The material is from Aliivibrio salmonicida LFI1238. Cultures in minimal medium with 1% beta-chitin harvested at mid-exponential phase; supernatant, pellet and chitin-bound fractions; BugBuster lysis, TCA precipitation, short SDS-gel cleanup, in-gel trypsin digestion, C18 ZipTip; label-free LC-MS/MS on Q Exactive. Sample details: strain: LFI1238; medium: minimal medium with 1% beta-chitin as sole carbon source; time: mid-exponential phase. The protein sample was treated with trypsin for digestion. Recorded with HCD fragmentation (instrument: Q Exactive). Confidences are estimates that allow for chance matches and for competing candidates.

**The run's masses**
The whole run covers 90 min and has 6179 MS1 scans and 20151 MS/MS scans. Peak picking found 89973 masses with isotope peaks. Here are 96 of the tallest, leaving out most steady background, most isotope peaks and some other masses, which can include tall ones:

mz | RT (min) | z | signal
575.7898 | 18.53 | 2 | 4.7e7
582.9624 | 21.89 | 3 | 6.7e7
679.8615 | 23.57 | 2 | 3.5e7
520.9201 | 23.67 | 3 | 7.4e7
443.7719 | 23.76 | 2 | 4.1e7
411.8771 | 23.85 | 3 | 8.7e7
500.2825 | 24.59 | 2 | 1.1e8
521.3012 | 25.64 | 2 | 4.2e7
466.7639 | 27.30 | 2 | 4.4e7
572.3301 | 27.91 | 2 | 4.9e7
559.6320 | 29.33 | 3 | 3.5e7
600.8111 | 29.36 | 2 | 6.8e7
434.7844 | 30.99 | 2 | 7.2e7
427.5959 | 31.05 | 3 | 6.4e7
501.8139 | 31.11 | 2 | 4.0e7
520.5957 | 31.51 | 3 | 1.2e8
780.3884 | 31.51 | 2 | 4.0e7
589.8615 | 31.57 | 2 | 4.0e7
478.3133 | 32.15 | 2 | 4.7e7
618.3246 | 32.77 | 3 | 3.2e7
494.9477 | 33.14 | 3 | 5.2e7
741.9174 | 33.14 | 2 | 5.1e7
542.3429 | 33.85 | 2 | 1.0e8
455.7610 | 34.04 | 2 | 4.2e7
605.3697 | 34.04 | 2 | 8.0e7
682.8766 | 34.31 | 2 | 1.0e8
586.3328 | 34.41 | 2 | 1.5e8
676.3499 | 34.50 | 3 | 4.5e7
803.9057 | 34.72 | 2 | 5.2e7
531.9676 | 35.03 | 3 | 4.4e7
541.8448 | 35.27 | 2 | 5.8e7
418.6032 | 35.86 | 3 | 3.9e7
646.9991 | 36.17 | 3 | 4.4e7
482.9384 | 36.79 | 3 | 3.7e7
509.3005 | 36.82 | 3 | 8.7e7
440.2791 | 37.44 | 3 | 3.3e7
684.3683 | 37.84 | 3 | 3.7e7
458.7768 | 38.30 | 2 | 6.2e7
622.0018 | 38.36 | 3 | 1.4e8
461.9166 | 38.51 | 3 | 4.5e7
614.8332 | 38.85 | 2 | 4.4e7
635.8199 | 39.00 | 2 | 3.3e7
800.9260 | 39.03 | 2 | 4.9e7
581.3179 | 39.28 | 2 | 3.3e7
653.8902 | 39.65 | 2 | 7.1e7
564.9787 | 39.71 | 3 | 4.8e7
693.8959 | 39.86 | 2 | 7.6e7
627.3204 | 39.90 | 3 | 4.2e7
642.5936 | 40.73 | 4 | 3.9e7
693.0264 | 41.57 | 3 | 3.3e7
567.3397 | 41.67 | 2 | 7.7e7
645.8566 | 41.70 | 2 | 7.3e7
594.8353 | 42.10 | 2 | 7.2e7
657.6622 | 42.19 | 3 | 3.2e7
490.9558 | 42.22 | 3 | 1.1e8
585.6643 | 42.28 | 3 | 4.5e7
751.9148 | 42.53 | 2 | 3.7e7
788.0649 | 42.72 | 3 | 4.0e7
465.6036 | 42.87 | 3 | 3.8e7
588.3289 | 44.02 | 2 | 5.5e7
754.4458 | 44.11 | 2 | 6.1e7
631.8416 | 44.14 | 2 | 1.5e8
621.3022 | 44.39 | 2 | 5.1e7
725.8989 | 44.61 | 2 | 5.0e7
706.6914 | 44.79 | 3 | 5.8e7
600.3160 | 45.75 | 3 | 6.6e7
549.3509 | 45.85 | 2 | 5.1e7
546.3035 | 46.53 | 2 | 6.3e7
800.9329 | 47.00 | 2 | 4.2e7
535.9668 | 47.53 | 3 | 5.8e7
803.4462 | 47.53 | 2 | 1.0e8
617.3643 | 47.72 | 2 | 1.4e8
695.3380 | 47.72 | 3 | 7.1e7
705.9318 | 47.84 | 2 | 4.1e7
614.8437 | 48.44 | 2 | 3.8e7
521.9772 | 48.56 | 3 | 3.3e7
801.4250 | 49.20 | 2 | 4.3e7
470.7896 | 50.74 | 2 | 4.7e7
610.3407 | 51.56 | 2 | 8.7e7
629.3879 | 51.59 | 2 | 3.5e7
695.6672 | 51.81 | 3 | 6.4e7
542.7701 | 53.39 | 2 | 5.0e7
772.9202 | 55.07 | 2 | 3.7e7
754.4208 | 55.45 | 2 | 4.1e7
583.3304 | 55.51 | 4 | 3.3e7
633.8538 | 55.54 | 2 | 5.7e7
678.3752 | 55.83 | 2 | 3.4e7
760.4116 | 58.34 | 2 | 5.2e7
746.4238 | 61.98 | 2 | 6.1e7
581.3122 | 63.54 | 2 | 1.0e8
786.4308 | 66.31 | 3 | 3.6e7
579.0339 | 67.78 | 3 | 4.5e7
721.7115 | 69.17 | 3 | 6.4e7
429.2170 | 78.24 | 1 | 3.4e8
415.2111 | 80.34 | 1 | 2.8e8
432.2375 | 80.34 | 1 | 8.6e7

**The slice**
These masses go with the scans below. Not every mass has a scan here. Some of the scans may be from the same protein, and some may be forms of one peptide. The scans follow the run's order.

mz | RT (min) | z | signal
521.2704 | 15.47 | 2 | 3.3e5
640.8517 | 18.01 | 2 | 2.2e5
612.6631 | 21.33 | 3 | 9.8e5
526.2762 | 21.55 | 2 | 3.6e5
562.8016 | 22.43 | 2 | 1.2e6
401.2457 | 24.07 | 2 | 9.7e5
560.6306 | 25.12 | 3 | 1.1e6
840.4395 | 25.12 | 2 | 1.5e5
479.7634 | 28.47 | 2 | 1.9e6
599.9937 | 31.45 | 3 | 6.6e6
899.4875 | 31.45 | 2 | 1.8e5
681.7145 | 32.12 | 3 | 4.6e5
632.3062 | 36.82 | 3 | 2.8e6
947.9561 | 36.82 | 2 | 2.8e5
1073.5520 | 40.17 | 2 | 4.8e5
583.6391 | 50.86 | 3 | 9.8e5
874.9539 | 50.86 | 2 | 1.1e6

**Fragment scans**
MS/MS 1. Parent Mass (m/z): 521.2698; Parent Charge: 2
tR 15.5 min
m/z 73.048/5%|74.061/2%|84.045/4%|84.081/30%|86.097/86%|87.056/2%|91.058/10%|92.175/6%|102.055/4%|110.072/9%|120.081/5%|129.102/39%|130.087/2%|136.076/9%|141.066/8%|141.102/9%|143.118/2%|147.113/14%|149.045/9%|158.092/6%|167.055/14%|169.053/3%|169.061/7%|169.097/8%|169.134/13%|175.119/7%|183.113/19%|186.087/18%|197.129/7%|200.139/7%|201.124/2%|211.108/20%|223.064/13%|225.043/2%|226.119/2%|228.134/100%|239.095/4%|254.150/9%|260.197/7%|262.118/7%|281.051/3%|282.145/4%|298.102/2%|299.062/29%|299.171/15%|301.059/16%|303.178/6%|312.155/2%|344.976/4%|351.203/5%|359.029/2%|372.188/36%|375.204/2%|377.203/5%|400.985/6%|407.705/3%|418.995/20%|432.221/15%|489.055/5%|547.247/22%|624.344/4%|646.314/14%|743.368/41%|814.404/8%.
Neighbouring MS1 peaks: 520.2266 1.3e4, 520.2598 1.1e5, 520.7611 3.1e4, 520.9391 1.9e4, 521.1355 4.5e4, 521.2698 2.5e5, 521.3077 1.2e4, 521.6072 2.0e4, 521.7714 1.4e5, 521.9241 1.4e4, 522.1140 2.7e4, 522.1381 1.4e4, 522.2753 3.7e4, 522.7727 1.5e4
Putative peptide: LNAPVDEAGR
Posterior probability: 0.99
Lower-ranked matches: none in contention
From: Phosphate acetyltransferase (pta, B6EI60)
Assignments: {"175.119": "y1", "303.178": "y3", "432.221": "y4", "547.247": "y5", "646.314": "y6", "743.368": "y7", "372.188": "y7^2+", "814.404": "y8", "407.705": "y8^2+", "228.134": "b2", "299.171": "b3", "158.092": "y1-17", "211.108": "b2-17", "282.145": "b3-17", "200.139": "a2", "141.102": "AP-28 internal", "169.097": "AP internal", "169.134": "PV-28 internal", "186.087": "NA internal", "197.129": "PV internal", "312.155": "PVD internal", "84.045": "imm E-18", "86.097": "imm L/I", "87.056": "imm N", "102.055": "imm E"}

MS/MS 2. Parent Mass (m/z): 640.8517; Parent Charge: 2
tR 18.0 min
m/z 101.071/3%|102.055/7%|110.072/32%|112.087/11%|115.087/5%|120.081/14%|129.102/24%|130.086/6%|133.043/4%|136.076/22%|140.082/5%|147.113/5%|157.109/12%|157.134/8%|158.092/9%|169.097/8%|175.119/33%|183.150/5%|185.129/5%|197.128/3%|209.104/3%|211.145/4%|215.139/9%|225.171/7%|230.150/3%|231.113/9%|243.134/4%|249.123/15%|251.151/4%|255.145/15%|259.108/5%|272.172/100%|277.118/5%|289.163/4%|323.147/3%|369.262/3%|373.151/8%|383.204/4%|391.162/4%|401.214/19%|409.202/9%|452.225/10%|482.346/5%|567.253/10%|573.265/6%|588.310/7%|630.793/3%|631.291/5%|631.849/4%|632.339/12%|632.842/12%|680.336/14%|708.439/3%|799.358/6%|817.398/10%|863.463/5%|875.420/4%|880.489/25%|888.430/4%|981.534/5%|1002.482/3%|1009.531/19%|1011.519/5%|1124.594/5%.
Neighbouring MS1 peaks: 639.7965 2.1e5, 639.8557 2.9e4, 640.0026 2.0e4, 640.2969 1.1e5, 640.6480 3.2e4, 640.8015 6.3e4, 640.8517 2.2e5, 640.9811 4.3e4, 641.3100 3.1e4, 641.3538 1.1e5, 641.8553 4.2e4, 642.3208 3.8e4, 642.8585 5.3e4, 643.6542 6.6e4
Putative peptide: RIVLPEGDEPR
Posterior probability: 0.99
Lower-ranked matches: none in contention
From: Phosphate acetyltransferase (pta, B6EI60)
Assignments: {"175.119": "y1", "272.172": "y2", "401.214": "y3", "573.265": "y5", "799.358": "y7", "1011.519": "y9", "1124.594": "y10", "369.262": "b3", "482.346": "b4", "708.439": "b6", "880.489": "b8", "1009.531": "b9", "157.109": "y1-18", "158.092": "y1-17", "255.145": "y2-17", "383.204": "y3-18", "863.463": "b8-17", "981.534": "a9", "631.849": "precursor-18^2+", "632.339": "precursor-17^2+", "183.150": "LP-28 internal", "211.145": "LP internal", "102.055": "imm E", "112.087": "imm R-17", "632.842": "precursor-17^2+ 13C"}
Likely interfering peptide: EFNAHLDNYR [z=2] - b2 277.118, b3 391.162, y3 452.225, y4 567.253, y5 680.336, y6 817.398, y7 888.430, y8 1002.482

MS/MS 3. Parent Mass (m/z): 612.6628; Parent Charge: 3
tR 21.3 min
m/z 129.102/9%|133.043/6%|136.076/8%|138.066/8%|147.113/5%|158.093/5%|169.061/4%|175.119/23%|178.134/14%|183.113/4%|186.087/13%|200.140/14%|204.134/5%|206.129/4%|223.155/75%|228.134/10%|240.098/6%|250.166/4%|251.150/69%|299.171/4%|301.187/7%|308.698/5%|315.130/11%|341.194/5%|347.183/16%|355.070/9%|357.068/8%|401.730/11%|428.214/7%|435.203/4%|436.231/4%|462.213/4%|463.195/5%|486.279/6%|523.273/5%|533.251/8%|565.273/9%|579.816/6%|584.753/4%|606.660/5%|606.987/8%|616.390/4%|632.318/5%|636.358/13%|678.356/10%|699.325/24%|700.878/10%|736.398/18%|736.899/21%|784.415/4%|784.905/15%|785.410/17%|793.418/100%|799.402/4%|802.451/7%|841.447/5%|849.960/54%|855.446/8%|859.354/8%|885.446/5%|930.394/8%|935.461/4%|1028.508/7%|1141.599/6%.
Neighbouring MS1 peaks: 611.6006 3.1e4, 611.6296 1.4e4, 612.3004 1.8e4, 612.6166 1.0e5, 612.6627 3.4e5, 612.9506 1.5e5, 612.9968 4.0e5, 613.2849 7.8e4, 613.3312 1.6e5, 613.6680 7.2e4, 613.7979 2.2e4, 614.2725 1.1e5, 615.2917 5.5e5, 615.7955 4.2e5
Putative peptide: HLNAEIINEGEIATRR
Posterior probability: 0.99
Lower-ranked matches: none in contention
From: Phosphate acetyltransferase (pta, B6EI60)
Assignments: {"175.119": "y1", "616.390": "y5", "308.698": "y5^2+", "802.451": "y7", "401.730": "y7^2+", "523.273": "y9^2+", "579.816": "y10^2+", "636.358": "y11^2+", "700.878": "y12^2+", "736.398": "y13^2+", "793.418": "y14^2+", "849.960": "y15^2+", "251.150": "b2", "436.231": "b4", "565.273": "b5", "678.356": "b6", "158.093": "y1-17", "486.279": "y4-17", "1028.508": "y9-17", "1141.599": "y10-17", "784.415": "y14-18^2+", "784.905": "y14-17^2+", "841.447": "y15-17^2+", "347.183": "b3-18", "223.155": "a2", "606.660": "precursor-18^3+", "606.987": "precursor-17^3+", "200.140": "LN-28 internal", "228.134": "LN internal", "299.171": "LNA internal", "315.130": "NAE internal", "428.214": "LNAE internal", "736.899": "y13^2+ 13C", "785.410": "y14-17^2+ 13C"}
Likely interfering peptide: QGFFAVQQAC(+57.02)PTC(+57.02)HGK [z=3] - y1 147.113, b2 186.087, y2 204.134, y3 341.194, y6 699.325, y7 859.354, y8 930.394

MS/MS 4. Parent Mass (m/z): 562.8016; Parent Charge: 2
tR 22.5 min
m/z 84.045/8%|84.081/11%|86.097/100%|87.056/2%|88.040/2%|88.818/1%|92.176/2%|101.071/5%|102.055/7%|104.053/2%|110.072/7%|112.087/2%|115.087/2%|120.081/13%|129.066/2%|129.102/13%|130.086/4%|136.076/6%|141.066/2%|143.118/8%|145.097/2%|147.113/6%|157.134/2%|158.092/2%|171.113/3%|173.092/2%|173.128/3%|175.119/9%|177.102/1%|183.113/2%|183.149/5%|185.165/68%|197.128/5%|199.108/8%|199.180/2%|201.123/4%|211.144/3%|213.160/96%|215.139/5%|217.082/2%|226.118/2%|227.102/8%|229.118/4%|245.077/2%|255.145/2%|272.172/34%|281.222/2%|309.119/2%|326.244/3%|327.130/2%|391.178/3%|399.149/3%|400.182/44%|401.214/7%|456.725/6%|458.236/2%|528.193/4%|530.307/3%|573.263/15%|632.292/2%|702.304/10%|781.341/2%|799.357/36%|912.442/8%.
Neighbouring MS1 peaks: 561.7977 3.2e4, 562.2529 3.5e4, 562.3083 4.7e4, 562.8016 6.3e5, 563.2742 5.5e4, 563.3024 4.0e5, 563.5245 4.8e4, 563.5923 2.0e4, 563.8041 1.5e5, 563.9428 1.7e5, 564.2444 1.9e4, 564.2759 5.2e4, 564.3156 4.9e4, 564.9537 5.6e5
Relative to scan 2, the neutral mass is about 156.10 Da lighter. The peaks in common include that scan's y1, y2, y3, y5 and y7. Moved by the same mass: that scan's b3 to 213.160 (b2 here), b4 to 326.244 (b3 here).
Putative peptide: IVLPEGDEPR
Posterior probability: 0.99
Lower-ranked matches: none in contention
From: Phosphate acetyltransferase (pta, B6EI60)
Assignments: {"175.119": "y1", "272.172": "y2", "401.214": "y3", "573.263": "y5", "702.304": "y6", "799.357": "y7", "400.182": "y7^2+", "912.442": "y8", "456.725": "y8^2+", "213.160": "b2", "326.244": "b3", "158.092": "y1-17", "255.145": "y2-17", "781.341": "y7-18", "391.178": "y7-18^2+", "185.165": "a2", "183.149": "LP-28 internal", "199.108": "PE-28 internal", "211.144": "LP internal", "217.082": "DE-28 internal", "227.102": "PE internal", "245.077": "DE internal", "399.149": "PEGD internal", "528.193": "PEGDE internal", "84.045": "imm E-18", "86.097": "imm L/I", "88.040": "imm D", "102.055": "imm E", "112.087": "imm R-17"}

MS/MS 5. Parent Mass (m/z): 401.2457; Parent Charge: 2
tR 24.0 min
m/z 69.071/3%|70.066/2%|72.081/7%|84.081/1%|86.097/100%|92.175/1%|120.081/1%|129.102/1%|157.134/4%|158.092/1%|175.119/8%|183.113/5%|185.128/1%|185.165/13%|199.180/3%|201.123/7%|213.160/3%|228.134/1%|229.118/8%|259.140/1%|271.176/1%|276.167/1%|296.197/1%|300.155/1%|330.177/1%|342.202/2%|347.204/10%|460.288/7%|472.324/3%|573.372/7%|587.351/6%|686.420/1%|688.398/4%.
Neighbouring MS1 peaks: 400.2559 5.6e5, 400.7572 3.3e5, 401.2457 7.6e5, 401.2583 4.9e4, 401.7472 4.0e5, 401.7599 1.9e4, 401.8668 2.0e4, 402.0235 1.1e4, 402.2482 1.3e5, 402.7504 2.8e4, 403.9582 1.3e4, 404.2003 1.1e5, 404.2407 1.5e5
Putative peptide: IDLIATR
Posterior probability: 0.99
Lower-ranked matches: none in contention
From: Phosphate acetyltransferase (pta, B6EI60)
Assignments: {"175.119": "y1", "276.167": "y2", "347.204": "y3", "460.288": "y4", "573.372": "y5", "688.398": "y6", "229.118": "b2", "342.202": "b3", "158.092": "y1-17", "259.140": "y2-17", "330.177": "y3-17", "201.123": "a2", "157.134": "IA-28 internal", "185.128": "IA internal", "86.097": "imm L/I"}

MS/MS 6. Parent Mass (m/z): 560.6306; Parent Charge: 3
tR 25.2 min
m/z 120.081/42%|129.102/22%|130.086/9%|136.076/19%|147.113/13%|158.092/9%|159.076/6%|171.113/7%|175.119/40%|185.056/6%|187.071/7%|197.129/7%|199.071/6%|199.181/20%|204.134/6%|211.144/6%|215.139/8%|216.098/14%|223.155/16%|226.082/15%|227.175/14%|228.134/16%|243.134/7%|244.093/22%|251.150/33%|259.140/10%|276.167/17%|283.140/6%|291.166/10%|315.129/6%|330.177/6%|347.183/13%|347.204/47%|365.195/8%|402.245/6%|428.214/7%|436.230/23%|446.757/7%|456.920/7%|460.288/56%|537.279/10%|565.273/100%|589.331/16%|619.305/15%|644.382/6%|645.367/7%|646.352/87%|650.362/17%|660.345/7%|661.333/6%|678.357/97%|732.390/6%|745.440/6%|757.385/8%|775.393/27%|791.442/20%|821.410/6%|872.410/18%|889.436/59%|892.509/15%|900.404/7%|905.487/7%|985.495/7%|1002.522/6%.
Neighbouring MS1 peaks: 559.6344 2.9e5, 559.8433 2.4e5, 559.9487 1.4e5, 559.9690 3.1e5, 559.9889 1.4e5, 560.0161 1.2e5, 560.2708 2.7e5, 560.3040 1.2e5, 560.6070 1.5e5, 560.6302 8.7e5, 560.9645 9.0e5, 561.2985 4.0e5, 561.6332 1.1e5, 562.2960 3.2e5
Relative to scan 3, the neutral mass is about 156.10 Da lighter. The peaks in common include scan 3's b2, b4, b5, b6 and y1. Moved by the same mass: scan 3's y5 to 460.288 (y4 here), y7 to 646.352 (y6 here).
Putative peptide: HLNAEIINEGEIATR
Posterior probability: 0.99
Lower-ranked matches: none in contention
From: Phosphate acetyltransferase (pta, B6EI60)
Assignments: {"175.119": "y1", "276.167": "y2", "347.204": "y3", "460.288": "y4", "589.331": "y5", "646.352": "y6", "775.393": "y7", "889.436": "y8", "1002.522": "y9", "251.150": "b2", "365.195": "b3", "436.230": "b4", "565.273": "b5", "283.140": "b5^2+", "678.357": "b6", "791.442": "b7", "905.487": "b8", "158.092": "y1-17", "259.140": "y2-17", "330.177": "y3-17", "757.385": "y7-18", "872.410": "y8-17", "985.495": "y9-17", "347.183": "b3-18", "660.345": "b6-18", "661.333": "b6-17", "223.155": "a2", "537.279": "a5", "650.362": "a6", "159.076": "EG-28 internal", "187.071": "EG internal", "199.181": "II-28 internal", "215.139": "EI-28 internal", "216.098": "NE-28 internal", "226.082": "NE-18 internal", "227.175": "II internal", "228.134": "LN internal", "243.134": "EI internal", "244.093": "NE internal", "315.129": "NAE internal", "428.214": "LNAE internal"}

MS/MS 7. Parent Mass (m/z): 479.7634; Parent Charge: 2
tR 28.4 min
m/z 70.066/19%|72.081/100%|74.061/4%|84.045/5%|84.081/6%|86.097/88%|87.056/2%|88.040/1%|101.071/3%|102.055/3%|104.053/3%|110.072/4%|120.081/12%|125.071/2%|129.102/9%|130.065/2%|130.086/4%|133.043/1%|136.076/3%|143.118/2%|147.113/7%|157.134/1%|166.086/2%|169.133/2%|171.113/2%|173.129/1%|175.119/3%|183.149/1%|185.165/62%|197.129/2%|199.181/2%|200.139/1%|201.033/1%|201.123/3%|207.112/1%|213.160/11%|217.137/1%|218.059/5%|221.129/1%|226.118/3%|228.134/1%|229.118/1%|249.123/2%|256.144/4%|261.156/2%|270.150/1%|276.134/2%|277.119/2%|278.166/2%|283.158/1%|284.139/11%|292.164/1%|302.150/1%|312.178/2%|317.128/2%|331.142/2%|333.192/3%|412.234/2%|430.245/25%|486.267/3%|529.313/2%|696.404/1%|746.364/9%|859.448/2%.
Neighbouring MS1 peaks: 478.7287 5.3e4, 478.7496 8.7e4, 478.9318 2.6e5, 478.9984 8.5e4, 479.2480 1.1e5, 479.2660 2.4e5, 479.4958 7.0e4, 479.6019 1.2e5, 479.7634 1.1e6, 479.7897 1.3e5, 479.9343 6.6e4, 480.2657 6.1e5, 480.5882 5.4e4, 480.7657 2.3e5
Putative peptide: VLGC(+57.02)VPWK
Posterior probability: 0.99
Lower-ranked matches: none in contention
From: Phosphate acetyltransferase (pta, B6EI60)
Assignments: {"147.113": "y1", "333.192": "y2", "430.245": "y3", "529.313": "y4", "746.364": "y6", "859.448": "y7", "213.160": "b2", "129.102": "y1-18", "130.086": "y1-17", "412.234": "y3-18", "185.165": "a2", "143.118": "LG-28 internal", "169.133": "VP-28 internal", "171.113": "LG internal", "197.129": "VP internal", "218.059": "GC(+57.02) internal", "256.144": "PW-28 internal", "284.139": "PW internal", "317.128": "GC(+57.02)V internal", "331.142": "LGC(+57.02) internal", "70.066": "imm P", "72.081": "imm V", "84.081": "imm K-17", "86.097": "imm L/I", "133.043": "imm C(cam)"}

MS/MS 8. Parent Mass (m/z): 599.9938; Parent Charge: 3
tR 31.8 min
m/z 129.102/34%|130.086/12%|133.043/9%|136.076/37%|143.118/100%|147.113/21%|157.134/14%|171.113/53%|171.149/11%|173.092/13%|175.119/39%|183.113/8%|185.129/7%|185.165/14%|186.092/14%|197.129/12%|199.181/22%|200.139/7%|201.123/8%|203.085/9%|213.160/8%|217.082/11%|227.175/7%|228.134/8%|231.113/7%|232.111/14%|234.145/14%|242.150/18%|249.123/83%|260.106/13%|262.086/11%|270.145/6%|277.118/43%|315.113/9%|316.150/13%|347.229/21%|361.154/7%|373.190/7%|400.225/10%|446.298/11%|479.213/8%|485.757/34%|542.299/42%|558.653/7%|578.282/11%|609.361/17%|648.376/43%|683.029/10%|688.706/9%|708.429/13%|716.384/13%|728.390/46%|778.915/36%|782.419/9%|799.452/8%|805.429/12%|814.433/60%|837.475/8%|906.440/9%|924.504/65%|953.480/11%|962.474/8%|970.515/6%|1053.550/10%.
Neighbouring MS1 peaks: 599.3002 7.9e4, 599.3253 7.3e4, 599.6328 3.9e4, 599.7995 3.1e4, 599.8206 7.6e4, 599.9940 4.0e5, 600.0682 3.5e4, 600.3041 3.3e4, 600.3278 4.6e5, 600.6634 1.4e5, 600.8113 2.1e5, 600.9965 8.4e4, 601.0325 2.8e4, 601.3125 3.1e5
Putative peptide: GIATC(+57.02)VLLGNPEEIRR
Posterior probability: 0.99
Lower-ranked matches: none in contention
From: Phosphate acetyltransferase (pta, B6EI60)
Assignments: {"175.119": "y1", "400.225": "y6^2+", "970.515": "y8", "485.757": "y8^2+", "542.299": "y9^2+", "648.376": "y11^2+", "728.390": "y12^2+", "778.915": "y13^2+", "814.433": "y14^2+", "171.113": "b2", "242.150": "b3", "782.419": "y6-17", "953.480": "y8-17", "805.429": "y14-18^2+", "143.118": "a2", "157.134": "IA-28 internal", "173.092": "AT internal", "185.129": "IA internal", "185.165": "VL-28 internal", "199.181": "LL-28 internal", "213.160": "VL internal", "227.175": "LL internal", "232.111": "C(+57.02)V-28 internal", "260.106": "C(+57.02)V internal", "262.086": "TC(+57.02) internal", "361.154": "TC(+57.02)V internal", "373.190": "C(+57.02)VL internal", "133.043": "imm C(cam)"}

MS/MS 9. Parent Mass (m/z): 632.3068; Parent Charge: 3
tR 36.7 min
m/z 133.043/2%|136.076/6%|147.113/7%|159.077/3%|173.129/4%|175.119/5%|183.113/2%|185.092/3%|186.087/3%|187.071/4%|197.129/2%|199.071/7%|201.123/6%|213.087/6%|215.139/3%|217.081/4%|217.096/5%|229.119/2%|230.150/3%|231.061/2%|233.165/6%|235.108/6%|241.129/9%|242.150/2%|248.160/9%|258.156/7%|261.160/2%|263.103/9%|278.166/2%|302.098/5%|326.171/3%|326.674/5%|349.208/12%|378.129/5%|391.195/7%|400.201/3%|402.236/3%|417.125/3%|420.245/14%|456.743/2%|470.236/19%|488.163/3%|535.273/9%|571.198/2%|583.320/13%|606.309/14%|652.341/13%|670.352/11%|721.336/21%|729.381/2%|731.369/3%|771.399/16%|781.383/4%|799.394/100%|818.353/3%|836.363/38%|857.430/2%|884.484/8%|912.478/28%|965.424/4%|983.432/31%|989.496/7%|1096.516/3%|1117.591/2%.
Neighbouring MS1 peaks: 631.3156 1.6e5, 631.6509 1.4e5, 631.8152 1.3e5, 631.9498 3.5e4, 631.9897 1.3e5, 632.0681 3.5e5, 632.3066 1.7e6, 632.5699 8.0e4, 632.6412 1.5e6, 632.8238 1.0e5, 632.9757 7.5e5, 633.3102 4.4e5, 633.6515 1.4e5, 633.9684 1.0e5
Putative peptide: TRPDLSEIFDDADATTK
Posterior probability: 0.99
Lower-ranked matches: none in contention
From: Phosphate acetyltransferase (pta, B6EI60)
Assignments: {"147.113": "y1", "248.160": "y2", "349.208": "y3", "420.245": "y4", "535.273": "y5", "606.309": "y6", "721.336": "y7", "836.363": "y8", "983.432": "y9", "1096.516": "y10", "258.156": "b2", "470.236": "b4", "583.320": "b5", "670.352": "b6", "799.394": "b7", "400.201": "b7^2+", "912.478": "b8", "456.743": "b8^2+", "230.150": "y2-18", "402.236": "y4-18", "818.353": "y8-18", "965.424": "y9-18", "241.129": "b2-17", "652.341": "b6-18", "326.674": "b6-18^2+", "781.383": "b7-18", "391.195": "b7-18^2+", "771.399": "a7", "884.484": "a8", "159.077": "DA-28 internal", "173.129": "LS-28 internal", "183.113": "LS-18 internal", "185.092": "PD-28 internal", "187.071": "DA internal", "199.071": "SE-18 internal", "201.123": "LS internal", "213.087": "PD internal", "217.081": "SE internal", "229.119": "DL internal", "231.061": "DD internal", "233.165": "IF-28 internal", "235.108": "FD-28 internal", "261.160": "IF internal", "263.103": "FD internal", "302.098": "DDA internal", "326.171": "PDL internal", "378.129": "FDD internal", "417.125": "DDAD internal"}

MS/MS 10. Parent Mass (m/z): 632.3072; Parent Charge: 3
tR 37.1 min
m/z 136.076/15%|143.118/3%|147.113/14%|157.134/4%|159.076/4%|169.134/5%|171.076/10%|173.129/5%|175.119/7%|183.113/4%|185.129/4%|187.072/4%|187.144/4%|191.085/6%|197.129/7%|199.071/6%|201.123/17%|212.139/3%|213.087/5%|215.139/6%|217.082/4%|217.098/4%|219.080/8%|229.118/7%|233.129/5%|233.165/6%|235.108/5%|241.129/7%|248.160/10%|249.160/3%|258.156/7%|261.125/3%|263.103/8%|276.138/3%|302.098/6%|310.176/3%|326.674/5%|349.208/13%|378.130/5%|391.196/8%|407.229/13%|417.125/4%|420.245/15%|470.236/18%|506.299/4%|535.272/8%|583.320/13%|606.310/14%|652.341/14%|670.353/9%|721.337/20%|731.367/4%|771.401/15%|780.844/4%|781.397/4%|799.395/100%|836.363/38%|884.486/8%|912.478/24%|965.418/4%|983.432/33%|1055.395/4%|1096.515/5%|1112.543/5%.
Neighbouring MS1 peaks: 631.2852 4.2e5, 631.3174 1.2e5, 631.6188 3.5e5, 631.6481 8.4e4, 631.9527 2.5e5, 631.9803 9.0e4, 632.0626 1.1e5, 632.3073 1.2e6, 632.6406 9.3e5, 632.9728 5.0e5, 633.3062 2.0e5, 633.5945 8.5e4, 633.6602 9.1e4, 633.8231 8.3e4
Same precursor as scan 9 and at about the same time. Recurring here: scan 9's y3, y4, y5, y6, y7, y8, y9 and y10.
Putative peptide: TRPDLSEIFDDADATTK
Posterior probability: 0.99
Lower-ranked matches: none in contention
From: Phosphate acetyltransferase (pta, B6EI60)
Assignments: {"147.113": "y1", "248.160": "y2", "349.208": "y3", "420.245": "y4", "535.272": "y5", "606.310": "y6", "721.337": "y7", "836.363": "y8", "983.432": "y9", "1096.515": "y10", "258.156": "b2", "470.236": "b4", "583.320": "b5", "670.353": "b6", "799.395": "b7", "912.478": "b8", "965.418": "y9-18", "241.129": "b2-17", "652.341": "b6-18", "326.674": "b6-18^2+", "391.196": "b7-18^2+", "771.401": "a7", "884.486": "a8", "159.076": "DA-28 internal", "173.129": "LS-28 internal", "183.113": "LS-18 internal", "187.072": "DA internal", "199.071": "SE-18 internal", "201.123": "LS internal", "213.087": "PD internal", "217.082": "SE internal", "229.118": "DL internal", "235.108": "FD-28 internal", "263.103": "FD internal", "302.098": "DDA internal", "378.130": "FDD internal", "417.125": "DDAD internal"}

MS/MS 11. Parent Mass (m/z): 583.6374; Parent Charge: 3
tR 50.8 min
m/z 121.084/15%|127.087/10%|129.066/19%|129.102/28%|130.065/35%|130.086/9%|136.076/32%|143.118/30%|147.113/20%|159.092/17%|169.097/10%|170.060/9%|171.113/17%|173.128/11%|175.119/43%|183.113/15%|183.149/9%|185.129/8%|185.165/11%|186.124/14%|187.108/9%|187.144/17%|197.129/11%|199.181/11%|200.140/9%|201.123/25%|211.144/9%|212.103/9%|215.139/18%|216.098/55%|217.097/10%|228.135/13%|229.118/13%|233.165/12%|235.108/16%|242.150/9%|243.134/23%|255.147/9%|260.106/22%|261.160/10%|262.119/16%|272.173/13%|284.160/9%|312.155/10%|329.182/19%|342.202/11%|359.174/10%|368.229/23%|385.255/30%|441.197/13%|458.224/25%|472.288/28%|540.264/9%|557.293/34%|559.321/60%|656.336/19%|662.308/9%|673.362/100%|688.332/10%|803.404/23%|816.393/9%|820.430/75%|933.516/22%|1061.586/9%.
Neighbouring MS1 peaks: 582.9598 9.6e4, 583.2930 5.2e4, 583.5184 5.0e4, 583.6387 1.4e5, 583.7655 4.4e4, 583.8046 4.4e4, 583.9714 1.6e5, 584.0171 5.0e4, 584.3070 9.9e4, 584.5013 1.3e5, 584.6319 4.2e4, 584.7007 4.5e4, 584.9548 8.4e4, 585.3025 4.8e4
Putative peptide: TNLEVMQIFNSSPIR
Posterior probability: 0.99
Lower-ranked matches: none in contention
From: Phosphate acetyltransferase (pta, B6EI60)
Assignments: {"175.119": "y1", "385.255": "y3", "472.288": "y4", "559.321": "y5", "673.362": "y6", "820.430": "y7", "933.516": "y8", "216.098": "b2", "329.182": "b3", "458.224": "b4", "557.293": "b5", "688.332": "b6", "816.393": "b7", "368.229": "y3-17", "228.135": "y4-17^2+", "656.336": "y6-17", "803.404": "y7-17", "312.155": "b3-17", "441.197": "b4-17", "540.264": "b5-17", "183.149": "PI-28 internal", "201.123": "EV-28 internal", "211.144": "PI internal", "215.139": "LE-28 internal", "229.118": "EV internal", "233.165": "IF-28 internal", "242.150": "QI internal", "243.134": "LE internal", "260.106": "MQ internal", "261.160": "IF internal", "262.119": "FN internal", "342.202": "LEV internal", "359.174": "VMQ internal"}

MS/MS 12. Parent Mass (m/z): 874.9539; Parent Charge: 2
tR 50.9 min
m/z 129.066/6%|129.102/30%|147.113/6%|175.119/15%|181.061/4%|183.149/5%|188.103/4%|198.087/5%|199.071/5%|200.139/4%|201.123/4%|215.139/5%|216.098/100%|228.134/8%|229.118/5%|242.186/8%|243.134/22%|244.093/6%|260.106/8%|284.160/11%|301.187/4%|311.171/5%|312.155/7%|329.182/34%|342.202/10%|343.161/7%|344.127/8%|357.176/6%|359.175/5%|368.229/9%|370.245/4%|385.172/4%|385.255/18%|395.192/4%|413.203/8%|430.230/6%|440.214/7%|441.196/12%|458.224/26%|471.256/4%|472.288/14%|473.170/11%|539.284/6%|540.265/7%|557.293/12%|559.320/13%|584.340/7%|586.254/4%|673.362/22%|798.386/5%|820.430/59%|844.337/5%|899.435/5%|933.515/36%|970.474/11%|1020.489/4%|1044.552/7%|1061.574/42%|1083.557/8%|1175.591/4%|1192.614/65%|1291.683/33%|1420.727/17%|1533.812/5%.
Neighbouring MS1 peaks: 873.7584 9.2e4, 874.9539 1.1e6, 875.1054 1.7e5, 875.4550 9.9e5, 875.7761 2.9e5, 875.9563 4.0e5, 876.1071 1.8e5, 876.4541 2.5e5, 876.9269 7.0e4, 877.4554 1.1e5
Same neutral mass as scan 11, at another charge and at about the same time. The peaks in common include scan 11's b5, y1, y3, y4, y5, y6, y7 and y8.
Putative peptide: TNLEVMQIFNSSPIR
Posterior probability: 0.99
Lower-ranked matches: none in contention
From: Phosphate acetyltransferase (pta, B6EI60)
Assignments: {"175.119": "y1", "385.255": "y3", "472.288": "y4", "559.320": "y5", "673.362": "y6", "820.430": "y7", "933.515": "y8", "1061.574": "y9", "1192.614": "y10", "1291.683": "y11", "1420.727": "y12", "1533.812": "y13", "216.098": "b2", "329.182": "b3", "458.224": "b4", "557.293": "b5", "368.229": "y3-17", "1044.552": "y9-17", "1175.591": "y10-17", "198.087": "b2-18", "199.071": "b2-17", "311.171": "b3-18", "312.155": "b3-17", "440.214": "b4-18", "441.196": "b4-17", "539.284": "b5-18", "540.265": "b5-17", "798.386": "b7-18", "188.103": "a2", "301.187": "a3", "430.230": "a4", "200.139": "NL-28 internal", "201.123": "EV-28 internal", "215.139": "LE-28 internal", "228.134": "NL internal", "229.118": "EV internal", "243.134": "LE internal", "260.106": "MQ internal", "342.202": "LEV internal", "357.176": "NLE internal", "359.175": "VMQ internal"}
Likely interfering peptide: LKQDVPMDEIEEIIATHNDWVK [z=3] - y1 147.113, b2 242.186, b3 370.245, b5 584.340, y7 899.435, y8 970.474, y9 1083.557

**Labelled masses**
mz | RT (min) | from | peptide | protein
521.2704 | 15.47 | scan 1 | LNAPVDEAGR | pta
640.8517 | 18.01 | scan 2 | RIVLPEGDEPR | pta
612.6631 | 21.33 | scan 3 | HLNAEIINEGEIATRR | pta
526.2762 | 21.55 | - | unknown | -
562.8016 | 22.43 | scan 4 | IVLPEGDEPR | pta
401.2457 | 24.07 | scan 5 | IDLIATR | pta
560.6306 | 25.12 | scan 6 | HLNAEIINEGEIATR | pta
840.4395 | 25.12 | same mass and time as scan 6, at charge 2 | HLNAEIINEGEIATR | pta
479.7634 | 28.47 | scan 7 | VLGC(+57.02)VPWK | pta
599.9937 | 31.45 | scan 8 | GIATC(+57.02)VLLGNPEEIRR | pta
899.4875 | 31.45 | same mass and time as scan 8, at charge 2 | GIATC(+57.02)VLLGNPEEIRR | pta
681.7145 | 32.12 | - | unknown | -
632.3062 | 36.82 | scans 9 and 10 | TRPDLSEIFDDADATTK | pta
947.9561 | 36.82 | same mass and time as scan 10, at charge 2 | TRPDLSEIFDDADATTK | pta
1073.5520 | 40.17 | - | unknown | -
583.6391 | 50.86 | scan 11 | TNLEVMQIFNSSPIR | pta
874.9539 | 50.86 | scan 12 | TNLEVMQIFNSSPIR | pta

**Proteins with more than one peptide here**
- Scans 1, 2, 3, 4, 5, 6, 7, 8, 9, 10, 11 and 12: 10 peptides of Phosphate acetyltransferase (pta, B6EI60). These scans cover residues 174-230, 237-252, 405-415 and 427-442 of its 723 residues.